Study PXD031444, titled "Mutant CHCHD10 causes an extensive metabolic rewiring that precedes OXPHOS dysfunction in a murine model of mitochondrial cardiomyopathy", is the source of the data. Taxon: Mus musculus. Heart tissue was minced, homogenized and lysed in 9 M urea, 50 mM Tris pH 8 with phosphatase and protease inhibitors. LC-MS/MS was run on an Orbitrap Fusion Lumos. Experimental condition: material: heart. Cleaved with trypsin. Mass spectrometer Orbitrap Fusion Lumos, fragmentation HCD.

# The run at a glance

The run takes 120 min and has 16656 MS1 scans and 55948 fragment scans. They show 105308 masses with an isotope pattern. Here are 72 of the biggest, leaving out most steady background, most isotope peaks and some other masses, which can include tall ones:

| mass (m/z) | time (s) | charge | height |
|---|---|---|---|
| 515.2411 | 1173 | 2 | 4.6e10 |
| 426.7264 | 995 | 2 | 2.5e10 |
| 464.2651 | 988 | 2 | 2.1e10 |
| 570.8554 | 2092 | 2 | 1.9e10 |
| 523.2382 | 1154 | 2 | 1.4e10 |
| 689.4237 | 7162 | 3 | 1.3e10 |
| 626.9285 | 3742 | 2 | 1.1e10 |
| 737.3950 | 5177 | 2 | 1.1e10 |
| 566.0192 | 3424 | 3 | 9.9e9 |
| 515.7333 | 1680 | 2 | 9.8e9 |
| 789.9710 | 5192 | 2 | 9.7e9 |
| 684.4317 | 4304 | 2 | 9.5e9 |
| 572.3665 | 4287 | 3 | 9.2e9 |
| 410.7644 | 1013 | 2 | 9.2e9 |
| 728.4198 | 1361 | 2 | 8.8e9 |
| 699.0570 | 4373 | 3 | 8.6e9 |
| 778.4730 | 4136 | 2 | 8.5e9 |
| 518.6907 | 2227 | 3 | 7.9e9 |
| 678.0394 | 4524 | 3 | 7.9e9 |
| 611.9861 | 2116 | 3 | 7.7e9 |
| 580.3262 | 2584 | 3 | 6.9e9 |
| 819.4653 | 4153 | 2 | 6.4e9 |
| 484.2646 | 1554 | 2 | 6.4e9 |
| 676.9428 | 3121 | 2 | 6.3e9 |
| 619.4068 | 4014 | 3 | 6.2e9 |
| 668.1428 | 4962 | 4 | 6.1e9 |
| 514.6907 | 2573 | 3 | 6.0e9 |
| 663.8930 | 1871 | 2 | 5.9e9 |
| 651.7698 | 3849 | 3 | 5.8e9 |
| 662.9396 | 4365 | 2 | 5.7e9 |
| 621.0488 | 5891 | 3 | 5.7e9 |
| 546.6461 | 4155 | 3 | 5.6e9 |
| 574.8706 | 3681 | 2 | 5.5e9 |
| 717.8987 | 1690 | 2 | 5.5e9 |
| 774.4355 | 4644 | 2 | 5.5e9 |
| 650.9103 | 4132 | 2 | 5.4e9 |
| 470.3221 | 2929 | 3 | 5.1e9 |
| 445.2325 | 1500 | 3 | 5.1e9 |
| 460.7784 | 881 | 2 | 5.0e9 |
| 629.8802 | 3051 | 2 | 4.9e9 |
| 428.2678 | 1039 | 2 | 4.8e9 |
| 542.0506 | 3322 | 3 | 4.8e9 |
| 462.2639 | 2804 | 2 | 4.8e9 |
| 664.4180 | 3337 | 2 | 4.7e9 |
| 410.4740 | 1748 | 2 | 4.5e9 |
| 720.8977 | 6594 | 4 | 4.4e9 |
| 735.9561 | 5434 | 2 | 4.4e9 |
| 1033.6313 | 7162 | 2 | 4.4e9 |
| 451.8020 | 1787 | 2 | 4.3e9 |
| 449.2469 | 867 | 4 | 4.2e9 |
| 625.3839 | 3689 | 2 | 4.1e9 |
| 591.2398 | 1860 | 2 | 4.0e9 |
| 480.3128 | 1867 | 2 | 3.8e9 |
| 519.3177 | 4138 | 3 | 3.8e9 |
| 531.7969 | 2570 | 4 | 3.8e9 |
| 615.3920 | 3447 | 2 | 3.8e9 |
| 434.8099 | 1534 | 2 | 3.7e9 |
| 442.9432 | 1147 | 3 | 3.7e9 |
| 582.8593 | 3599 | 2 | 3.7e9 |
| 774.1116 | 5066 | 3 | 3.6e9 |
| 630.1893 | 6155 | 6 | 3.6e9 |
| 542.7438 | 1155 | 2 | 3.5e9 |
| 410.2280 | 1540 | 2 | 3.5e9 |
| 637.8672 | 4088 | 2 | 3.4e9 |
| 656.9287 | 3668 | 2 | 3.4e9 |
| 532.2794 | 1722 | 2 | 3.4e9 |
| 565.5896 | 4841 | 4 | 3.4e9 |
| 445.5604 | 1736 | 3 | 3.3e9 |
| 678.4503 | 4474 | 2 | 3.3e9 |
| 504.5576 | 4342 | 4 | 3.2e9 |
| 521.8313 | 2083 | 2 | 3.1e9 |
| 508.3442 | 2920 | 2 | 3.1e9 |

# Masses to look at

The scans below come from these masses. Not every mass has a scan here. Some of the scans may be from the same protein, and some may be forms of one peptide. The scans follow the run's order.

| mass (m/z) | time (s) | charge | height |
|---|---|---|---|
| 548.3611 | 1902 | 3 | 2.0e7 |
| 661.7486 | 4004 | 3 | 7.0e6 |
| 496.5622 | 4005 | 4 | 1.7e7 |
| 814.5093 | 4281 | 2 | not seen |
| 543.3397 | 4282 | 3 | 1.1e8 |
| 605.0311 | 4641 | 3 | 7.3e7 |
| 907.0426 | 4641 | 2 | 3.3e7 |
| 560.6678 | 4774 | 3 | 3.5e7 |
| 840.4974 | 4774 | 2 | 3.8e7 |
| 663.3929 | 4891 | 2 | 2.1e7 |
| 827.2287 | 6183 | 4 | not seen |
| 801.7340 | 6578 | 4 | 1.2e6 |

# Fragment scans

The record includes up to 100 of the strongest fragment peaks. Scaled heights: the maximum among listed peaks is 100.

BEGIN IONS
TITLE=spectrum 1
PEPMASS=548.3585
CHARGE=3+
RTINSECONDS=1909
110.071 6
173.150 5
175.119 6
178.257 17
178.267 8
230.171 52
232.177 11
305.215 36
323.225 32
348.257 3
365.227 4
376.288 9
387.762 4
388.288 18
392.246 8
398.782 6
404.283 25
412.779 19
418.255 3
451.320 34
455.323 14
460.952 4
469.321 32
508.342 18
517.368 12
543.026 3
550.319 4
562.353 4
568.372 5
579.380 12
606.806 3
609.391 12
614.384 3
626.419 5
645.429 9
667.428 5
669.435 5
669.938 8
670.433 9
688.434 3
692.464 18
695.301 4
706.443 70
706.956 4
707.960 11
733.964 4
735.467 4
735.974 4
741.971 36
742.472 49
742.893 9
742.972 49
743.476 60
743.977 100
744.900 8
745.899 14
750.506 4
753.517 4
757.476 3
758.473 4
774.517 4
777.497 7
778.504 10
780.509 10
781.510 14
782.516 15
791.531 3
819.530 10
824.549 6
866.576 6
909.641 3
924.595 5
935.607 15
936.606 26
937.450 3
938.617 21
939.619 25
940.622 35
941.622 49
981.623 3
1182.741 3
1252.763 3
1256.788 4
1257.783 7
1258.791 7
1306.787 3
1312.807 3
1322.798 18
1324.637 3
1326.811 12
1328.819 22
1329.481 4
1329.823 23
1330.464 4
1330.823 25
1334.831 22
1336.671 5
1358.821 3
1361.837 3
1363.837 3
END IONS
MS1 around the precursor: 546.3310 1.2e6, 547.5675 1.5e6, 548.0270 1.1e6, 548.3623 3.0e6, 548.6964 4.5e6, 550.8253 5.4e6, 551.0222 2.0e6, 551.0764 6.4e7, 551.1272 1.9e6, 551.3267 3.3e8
Candidate sequences:
- [TMTpro]-SK[TMTpro]LPTGK[TMTpro]	probable, 90%
Ion assignments:
- y4, 706.44
- tag ion, 305.22
- y1, 451.32
- b3(2+), 469.32
- b2(2+), 412.78
- y2, 508.34
- y3, 609.39
- y5, 819.53
- b1, 392.25
- b2, 824.55
- y6(2+), 626.42
- b5(2+), 568.37
- y4-H2O, 688.43
- a3, 909.64

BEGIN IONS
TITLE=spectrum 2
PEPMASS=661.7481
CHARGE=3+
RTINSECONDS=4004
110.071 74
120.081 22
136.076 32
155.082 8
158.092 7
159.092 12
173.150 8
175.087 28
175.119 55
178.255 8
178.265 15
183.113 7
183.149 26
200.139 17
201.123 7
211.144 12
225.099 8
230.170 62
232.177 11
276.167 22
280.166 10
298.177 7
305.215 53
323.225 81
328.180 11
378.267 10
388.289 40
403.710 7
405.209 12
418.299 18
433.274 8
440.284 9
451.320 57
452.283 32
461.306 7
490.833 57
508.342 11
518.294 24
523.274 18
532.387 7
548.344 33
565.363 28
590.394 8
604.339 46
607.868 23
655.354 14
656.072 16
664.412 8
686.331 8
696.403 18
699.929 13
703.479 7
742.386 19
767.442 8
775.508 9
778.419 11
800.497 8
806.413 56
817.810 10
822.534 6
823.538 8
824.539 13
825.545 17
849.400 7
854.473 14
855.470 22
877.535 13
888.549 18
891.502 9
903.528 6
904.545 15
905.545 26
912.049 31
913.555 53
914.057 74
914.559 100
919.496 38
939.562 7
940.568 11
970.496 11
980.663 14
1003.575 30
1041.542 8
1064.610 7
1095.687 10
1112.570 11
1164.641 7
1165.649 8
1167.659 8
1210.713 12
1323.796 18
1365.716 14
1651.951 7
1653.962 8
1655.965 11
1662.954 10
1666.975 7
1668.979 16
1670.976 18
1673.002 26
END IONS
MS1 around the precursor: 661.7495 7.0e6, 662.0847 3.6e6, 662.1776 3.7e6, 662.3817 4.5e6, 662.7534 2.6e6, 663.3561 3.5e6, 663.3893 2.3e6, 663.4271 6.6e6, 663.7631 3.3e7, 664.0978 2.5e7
Candidate sequences:
- NLK[TMTpro]LDDLFLK[TMTpro]R	confident, 99%
Ion assignments:
- y5(2+), 490.83
- y1, 175.12
- tag ion, 305.22
- y6(2+), 548.34
- b6, 1003.58
- imm(F), 120.08
- y8, 1323.80
- b5, 888.55
- a2, 200.14
- parent-NH3(3+), 656.07
- y5, 980.66
- y7, 1210.71
- y6, 1095.69
- y2-NH3, 590.39
- y3-NH3, 703.48
- y1-NH3, 158.09

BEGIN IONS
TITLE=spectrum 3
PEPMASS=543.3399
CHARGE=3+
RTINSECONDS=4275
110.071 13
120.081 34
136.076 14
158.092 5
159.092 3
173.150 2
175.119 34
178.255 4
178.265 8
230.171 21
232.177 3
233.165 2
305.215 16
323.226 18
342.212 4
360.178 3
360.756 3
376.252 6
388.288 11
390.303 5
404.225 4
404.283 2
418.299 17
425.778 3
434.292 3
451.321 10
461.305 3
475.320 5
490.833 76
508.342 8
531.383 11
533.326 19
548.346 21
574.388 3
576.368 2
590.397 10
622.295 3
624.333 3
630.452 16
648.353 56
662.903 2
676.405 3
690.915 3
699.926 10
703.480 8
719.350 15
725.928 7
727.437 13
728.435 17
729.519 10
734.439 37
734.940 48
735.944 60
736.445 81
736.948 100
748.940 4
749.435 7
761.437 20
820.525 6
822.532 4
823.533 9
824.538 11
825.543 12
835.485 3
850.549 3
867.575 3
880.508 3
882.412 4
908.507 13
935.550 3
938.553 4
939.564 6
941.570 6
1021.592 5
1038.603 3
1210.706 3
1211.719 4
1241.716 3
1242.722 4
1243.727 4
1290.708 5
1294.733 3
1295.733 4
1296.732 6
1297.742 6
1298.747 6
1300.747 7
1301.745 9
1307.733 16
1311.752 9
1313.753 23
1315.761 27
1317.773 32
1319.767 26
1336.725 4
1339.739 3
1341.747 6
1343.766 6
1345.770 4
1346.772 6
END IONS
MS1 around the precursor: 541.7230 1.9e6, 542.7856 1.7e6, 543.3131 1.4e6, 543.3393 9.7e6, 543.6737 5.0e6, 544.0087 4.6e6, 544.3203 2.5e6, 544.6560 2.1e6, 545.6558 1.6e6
Against scan 2, the neutral mass is about 355.22 Da lighter. Shared peaks include scan 2's y1, y5(2+), y6(2+) and y7. Shifted by that mass: that scan's b5 to 533.33 (b2 here), b6 to 648.35 (b3 here).
Candidate sequences:
- [TMTpro]-LDDLFLK[TMTpro]R	confident, 99%
Ion assignments:
- y5(2+), 490.83
- b3, 648.35
- imm(F), 120.08
- y1, 175.12
- y6(2+), 548.35
- b4, 761.44
- b2, 533.33
- b1, 418.30
- tag ion, 305.22
- b5, 908.51
- y2-NH3, 590.40
- y3-NH3, 703.48
- a1, 390.30
- b6, 1021.59
- y1-NH3, 158.09
- y7+i, 1211.72
- y4-NH3, 850.55
- y7, 1210.71
- y3(2+), 360.76
- y4-NH3(2+), 425.78
- y4, 867.58
- y4(2+), 434.29
- a5, 880.51

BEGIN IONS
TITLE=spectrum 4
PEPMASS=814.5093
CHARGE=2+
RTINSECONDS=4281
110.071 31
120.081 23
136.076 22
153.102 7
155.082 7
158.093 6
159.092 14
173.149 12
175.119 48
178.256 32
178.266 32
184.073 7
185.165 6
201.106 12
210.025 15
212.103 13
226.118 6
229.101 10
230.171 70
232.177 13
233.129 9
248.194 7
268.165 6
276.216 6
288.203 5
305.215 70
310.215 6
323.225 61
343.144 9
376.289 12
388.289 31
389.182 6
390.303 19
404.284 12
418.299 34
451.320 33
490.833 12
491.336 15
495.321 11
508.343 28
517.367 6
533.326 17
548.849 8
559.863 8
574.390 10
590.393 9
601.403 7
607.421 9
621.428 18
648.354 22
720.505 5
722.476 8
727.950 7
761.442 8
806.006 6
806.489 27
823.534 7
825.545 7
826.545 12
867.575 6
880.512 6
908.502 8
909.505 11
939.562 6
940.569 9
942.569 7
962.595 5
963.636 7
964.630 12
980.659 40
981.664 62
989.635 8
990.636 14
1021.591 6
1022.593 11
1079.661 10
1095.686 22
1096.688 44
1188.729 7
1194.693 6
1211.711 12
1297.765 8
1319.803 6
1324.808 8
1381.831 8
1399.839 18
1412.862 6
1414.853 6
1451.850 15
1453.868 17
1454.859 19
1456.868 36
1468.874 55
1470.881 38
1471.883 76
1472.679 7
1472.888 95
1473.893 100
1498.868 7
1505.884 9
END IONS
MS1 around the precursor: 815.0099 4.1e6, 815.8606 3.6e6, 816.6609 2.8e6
The same neutral mass as scan 3, in a different charge state and at about the same time. Shared peaks include that scan's b2, b3, b4, b5, b6, y1, y4 and y5(2+).
Candidate sequences:
- [TMTpro]-LDDLFLK[TMTpro]R	confident, 99%
Ion assignments:
- tag ion, 305.22
- y1, 175.12
- y5, 980.66
- b1, 418.30
- imm(F), 120.08
- y6, 1095.69
- b3, 648.35
- a1, 390.30
- b2, 533.33
- y5(2+), 490.83
- y2, 607.42
- y2-NH3, 590.39
- b4, 761.44
- b5, 908.50
- y5-NH3, 963.64
- b6, 1021.59
- a5, 880.51
- y4, 867.58
- y1-NH3, 158.09
- y3, 720.51

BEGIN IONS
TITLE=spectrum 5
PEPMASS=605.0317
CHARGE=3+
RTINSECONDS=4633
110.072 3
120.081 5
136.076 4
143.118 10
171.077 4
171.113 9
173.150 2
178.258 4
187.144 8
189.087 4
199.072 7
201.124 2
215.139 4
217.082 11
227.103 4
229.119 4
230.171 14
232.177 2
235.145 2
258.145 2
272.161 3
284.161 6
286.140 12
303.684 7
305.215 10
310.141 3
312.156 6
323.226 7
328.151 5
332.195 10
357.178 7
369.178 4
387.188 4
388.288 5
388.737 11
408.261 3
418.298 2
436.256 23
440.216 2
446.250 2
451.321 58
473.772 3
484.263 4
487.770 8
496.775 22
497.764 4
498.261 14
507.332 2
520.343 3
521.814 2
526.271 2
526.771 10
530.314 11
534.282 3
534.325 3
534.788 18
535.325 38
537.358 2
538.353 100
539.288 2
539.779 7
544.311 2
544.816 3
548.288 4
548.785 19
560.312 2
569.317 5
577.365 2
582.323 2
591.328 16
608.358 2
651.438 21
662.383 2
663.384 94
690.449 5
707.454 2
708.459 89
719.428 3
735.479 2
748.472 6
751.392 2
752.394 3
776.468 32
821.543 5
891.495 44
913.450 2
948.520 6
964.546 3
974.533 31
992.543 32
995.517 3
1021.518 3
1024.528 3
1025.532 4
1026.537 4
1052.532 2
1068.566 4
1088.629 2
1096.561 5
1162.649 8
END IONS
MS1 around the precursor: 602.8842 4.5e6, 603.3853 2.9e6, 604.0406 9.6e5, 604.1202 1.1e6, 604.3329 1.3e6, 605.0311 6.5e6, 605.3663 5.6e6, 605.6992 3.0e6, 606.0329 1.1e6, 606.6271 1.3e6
Candidate sequences:
- [TMTpro]-MVAGLDTIGLSK[TMTpro]	confident, 99%
Ion assignments:
- y2, 538.35
- b4, 663.38
- y4, 708.46
- y1, 451.32
- b6, 891.50
- b2, 535.33
- b5, 776.47
- b7, 992.54
- b7-H2O, 974.53
- b1, 436.26
- y3, 651.44
- int. GLD, 286.14
- int. DT, 217.08
- int. VA-CO, 143.12
- tag ion, 305.22
- int. VA, 171.11
- int. TI-CO, 187.14
- b9, 1162.65
- int. AGLD, 357.18
- int. DT-H2O, 199.07
- a5, 748.47
- y4-H2O, 690.45
- y5, 821.54
- int. LD, 229.12
- int. DT-CO, 189.09
- int. GLDT, 387.19
- int. TI, 215.14
- y2-H2O, 520.34
- a1, 408.26
- a7, 964.55
- int. TIG, 272.16
- int. GLS, 258.15
- int. LS, 201.12
- a2, 507.33

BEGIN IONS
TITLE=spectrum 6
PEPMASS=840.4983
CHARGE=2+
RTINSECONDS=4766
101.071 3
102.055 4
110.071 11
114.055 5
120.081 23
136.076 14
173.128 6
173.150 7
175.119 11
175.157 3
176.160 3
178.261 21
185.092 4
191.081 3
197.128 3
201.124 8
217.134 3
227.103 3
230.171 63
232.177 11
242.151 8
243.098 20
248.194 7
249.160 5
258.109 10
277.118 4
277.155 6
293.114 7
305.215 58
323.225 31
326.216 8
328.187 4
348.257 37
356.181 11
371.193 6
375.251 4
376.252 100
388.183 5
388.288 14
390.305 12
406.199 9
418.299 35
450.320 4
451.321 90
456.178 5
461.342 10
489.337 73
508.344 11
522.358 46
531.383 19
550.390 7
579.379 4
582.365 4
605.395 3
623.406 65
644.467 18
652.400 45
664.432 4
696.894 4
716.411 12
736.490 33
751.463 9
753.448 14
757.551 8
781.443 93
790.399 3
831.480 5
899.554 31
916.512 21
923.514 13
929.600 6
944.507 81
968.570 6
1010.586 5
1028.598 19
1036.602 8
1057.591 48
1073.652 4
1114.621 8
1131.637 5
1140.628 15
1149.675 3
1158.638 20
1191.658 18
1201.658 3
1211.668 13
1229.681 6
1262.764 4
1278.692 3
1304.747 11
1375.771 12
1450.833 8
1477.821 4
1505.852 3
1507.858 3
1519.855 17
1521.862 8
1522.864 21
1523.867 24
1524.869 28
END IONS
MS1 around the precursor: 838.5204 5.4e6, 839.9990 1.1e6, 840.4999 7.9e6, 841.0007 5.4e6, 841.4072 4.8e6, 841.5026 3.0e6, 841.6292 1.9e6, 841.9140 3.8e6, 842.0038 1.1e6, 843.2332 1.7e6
Candidate sequences:
- [TMTpro]-ALYEYLTAK[TMTpro]	confident, 99%
Ion assignments:
- b1, 376.25
- b4, 781.44
- y1, 451.32
- b5, 944.51
- b2, 489.34
- y3, 623.41
- tag ion, 305.22
- b6, 1057.59
- y2, 522.36
- b3, 652.40
- a1, 348.26
- y4, 736.49
- y5, 899.55
- a5, 916.51
- b7, 1158.64
- y6, 1028.60
- y7, 1191.66
- b7-H2O, 1140.63
- a4, 753.45
- imm(Y), 136.08
- b8-H2O, 1211.67
- y8, 1304.75
- a2, 461.34
- int. LYE, 406.20
- int. YE, 293.11
- b8, 1229.68
- int. LY, 277.16
- int. LY-CO, 249.16
- int. YEY, 456.18
- y6-H2O, 1010.59
- imm(E), 102.06
- y3-H2O, 605.40

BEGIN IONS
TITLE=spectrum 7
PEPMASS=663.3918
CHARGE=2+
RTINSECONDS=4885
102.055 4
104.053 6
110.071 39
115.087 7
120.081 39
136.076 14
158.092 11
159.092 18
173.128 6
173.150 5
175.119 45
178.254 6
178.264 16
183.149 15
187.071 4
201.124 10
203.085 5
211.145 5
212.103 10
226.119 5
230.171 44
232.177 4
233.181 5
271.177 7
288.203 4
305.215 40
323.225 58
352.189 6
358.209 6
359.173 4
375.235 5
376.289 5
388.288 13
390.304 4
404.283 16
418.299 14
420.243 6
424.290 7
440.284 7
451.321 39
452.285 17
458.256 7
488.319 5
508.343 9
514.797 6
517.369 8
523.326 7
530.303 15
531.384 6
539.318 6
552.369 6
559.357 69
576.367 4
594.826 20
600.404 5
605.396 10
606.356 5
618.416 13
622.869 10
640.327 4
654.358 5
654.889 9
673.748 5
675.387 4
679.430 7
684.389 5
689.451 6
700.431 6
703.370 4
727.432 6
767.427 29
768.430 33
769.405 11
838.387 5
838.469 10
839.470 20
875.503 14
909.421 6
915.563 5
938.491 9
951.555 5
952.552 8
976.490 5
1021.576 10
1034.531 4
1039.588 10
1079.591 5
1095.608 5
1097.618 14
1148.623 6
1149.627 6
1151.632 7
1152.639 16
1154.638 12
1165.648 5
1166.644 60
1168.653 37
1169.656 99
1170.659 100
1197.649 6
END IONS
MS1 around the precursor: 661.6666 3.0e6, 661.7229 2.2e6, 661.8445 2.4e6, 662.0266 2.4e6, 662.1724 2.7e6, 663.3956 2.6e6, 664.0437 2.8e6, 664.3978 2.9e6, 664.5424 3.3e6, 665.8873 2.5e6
Candidate sequences:
- [TMTpro]-FSLDALSLR	confident, 99%
Ion assignments:
- y5, 559.36
- y1, 175.12
- tag ion, 305.22
- imm(F), 120.08
- b4, 767.43
- b1, 452.29
- y1-NH3, 158.09
- b5, 838.47
- a1, 424.29
- y2-NH3, 271.18
- b2, 539.32
- y3-NH3, 358.21
- b6, 951.56
- y4, 488.32
- y3, 375.24
- y2, 288.20

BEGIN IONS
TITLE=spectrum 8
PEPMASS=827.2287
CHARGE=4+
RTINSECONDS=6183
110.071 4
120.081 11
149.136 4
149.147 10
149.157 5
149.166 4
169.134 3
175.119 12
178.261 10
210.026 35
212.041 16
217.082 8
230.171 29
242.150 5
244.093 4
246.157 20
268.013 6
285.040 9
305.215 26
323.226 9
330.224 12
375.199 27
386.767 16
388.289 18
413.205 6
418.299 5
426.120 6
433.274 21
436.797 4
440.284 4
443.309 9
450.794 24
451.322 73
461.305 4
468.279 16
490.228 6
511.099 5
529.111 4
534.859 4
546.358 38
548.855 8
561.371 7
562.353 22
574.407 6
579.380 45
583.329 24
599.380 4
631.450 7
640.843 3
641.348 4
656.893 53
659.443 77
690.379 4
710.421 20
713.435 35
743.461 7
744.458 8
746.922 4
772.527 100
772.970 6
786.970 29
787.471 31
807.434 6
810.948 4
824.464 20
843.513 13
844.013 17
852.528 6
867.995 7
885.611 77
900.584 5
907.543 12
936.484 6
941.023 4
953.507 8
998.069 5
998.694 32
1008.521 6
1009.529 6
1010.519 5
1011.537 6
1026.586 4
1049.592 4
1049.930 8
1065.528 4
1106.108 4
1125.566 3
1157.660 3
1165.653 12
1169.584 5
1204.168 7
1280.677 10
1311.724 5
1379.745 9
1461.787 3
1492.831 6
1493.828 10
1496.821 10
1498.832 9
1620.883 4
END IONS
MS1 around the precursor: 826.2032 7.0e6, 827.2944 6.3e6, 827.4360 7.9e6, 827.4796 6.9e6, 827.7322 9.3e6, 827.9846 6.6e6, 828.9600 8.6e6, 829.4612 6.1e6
Candidate sequences:
- [TMTpro]-YK[TMTpro]PVTDLFLQLVDSGK[TMTpro]VDEAR	confident, 99%
Ion assignments:
- b6(2+), 656.89
- b7(2+), 713.44
- b8(2+)+i, 787.47
- b8(2+), 786.97
- y3, 375.20
- tag ion, 305.22
- b2(2+), 450.79
- y8(2+), 583.33
- y2, 246.16
- b9(2+)+i, 844.01
- b1, 468.28
- b9(2+), 843.51
- y1, 175.12
- y8, 1165.65
- b10(2+), 907.54
- imm(F), 120.08
- y11+i, 1493.83
- y9, 1280.68
- y10, 1379.75
- b4(2+), 548.86
- int. PVTD, 413.21
- y11, 1492.83
- y4, 490.23
- b2, 900.58
- a1, 440.28
- y11(2+), 746.92
- b5(2+), 599.38
- y10(2+), 690.38
- y12(2+), 810.95
- y14(2+), 941.02
- y9(2+)+i, 641.35
- y12, 1620.88
- y9(2+), 640.84

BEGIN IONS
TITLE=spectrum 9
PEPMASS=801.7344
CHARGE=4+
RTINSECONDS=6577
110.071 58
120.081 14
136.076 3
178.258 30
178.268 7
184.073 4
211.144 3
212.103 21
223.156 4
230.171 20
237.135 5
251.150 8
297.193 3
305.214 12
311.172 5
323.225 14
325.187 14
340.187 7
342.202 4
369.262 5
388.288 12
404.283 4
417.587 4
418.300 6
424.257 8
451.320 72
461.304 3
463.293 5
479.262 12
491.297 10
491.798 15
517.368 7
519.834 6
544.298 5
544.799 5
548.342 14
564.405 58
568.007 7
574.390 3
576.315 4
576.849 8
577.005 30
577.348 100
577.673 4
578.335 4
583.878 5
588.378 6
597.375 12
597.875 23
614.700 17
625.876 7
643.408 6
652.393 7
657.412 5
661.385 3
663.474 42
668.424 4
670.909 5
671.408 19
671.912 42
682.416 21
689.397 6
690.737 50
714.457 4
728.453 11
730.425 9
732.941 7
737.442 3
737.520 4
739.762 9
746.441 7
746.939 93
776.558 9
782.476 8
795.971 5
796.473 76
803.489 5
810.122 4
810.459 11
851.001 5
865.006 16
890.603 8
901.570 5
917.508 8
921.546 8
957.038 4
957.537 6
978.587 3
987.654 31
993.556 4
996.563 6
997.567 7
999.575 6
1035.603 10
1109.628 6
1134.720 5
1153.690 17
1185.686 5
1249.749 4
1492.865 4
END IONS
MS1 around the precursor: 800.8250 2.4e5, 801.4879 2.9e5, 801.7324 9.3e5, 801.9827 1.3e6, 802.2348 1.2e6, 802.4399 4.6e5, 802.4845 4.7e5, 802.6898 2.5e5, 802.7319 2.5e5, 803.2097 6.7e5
Candidate sequences:
- [TMTpro]-K[TMTpro]GMLDPLEVHLLDFPNIVIK[TMTpro]	confident, 99%
Ion assignments:
- b5(2+), 577.35
- b8(2+), 746.94
- b9(2+), 796.47
- y1, 451.32
- imm(H), 110.07
- y2, 564.41
- b13(3+), 690.74
- y3, 663.47
- y6, 987.65
- b10(3+), 577.01
- int. PN, 212.10
- b7(2+), 682.42
- b5, 1153.69
- b11(3+), 614.70
- b10(2+), 865.01
- int. PNI, 325.19
- imm(F), 120.08
- tag ion, 305.21
- int. LEVH, 479.26
- b16(3+)+i, 810.46
- b13(2+), 1035.60
- y4, 776.56
- b14(3+), 739.76
- b11(2+), 921.55
- int. PNIV, 424.26
- y5, 890.60
- int. HL, 251.15
- b6(2+), 625.88
- b12(3+), 652.39
- int. PLE, 340.19
- b4(2+), 519.83
- int. PLEVHL, 689.40
- int. VH, 237.14
- b3(2+), 463.29
- y7, 1134.72
- b1(2+), 369.26
- int. HL-CO, 223.16
- b16(3+), 810.12
- int. LEV, 342.20
- b8, 1492.87
- y8, 1249.75
- int. PLEVH, 576.32
- b1, 737.52
- int. PL, 211.14

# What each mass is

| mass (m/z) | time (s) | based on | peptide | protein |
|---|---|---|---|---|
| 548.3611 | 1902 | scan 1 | [TMTpro]-SK[TMTpro]LPTGK[TMTpro] | Dync1li1 |
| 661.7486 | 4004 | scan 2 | NLK[TMTpro]LDDLFLK[TMTpro]R | Lrpprc |
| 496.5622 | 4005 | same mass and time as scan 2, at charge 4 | NLK[TMTpro]LDDLFLK[TMTpro]R | Lrpprc |
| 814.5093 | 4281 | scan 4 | [TMTpro]-LDDLFLK[TMTpro]R | Lrpprc |
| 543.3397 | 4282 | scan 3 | [TMTpro]-LDDLFLK[TMTpro]R | Lrpprc |
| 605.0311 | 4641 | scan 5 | [TMTpro]-MVAGLDTIGLSK[TMTpro] | Lrpprc |
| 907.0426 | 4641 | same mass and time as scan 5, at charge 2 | [TMTpro]-MVAGLDTIGLSK[TMTpro] | Lrpprc |
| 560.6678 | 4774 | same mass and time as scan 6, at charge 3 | [TMTpro]-ALYEYLTAK[TMTpro] | Lrpprc |
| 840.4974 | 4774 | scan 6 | [TMTpro]-ALYEYLTAK[TMTpro] | Lrpprc |
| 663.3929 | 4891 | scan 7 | [TMTpro]-FSLDALSLR | Dync1li1 |
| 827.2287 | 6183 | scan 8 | [TMTpro]-YK[TMTpro]PVTDLFLQLVDSGK[TMTpro]VDEAR | Lrpprc |
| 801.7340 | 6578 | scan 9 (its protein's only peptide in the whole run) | [TMTpro]-K[TMTpro]GMLDPLEVHLLDFPNIVIK[TMTpro] | Prpf8 (rests on one peptide) |

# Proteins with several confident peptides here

- Scans 1 and 7: 2 peptides of Cytoplasmic dynein 1 light intermediate chain 1 (Dync1li1, Q8R1Q8). These scans cover residues 62-68 and 134-142 of its 523 residues.
- Scans 2, 3, 4, 5, 6 and 8: 5 peptides of Leucine-rich PPR motif-containing protein, mitochondrial (Lrpprc, Q6PB66). These scans cover residues 1163-1174, 1249-1269 and 1337-1356 of its 1392 residues.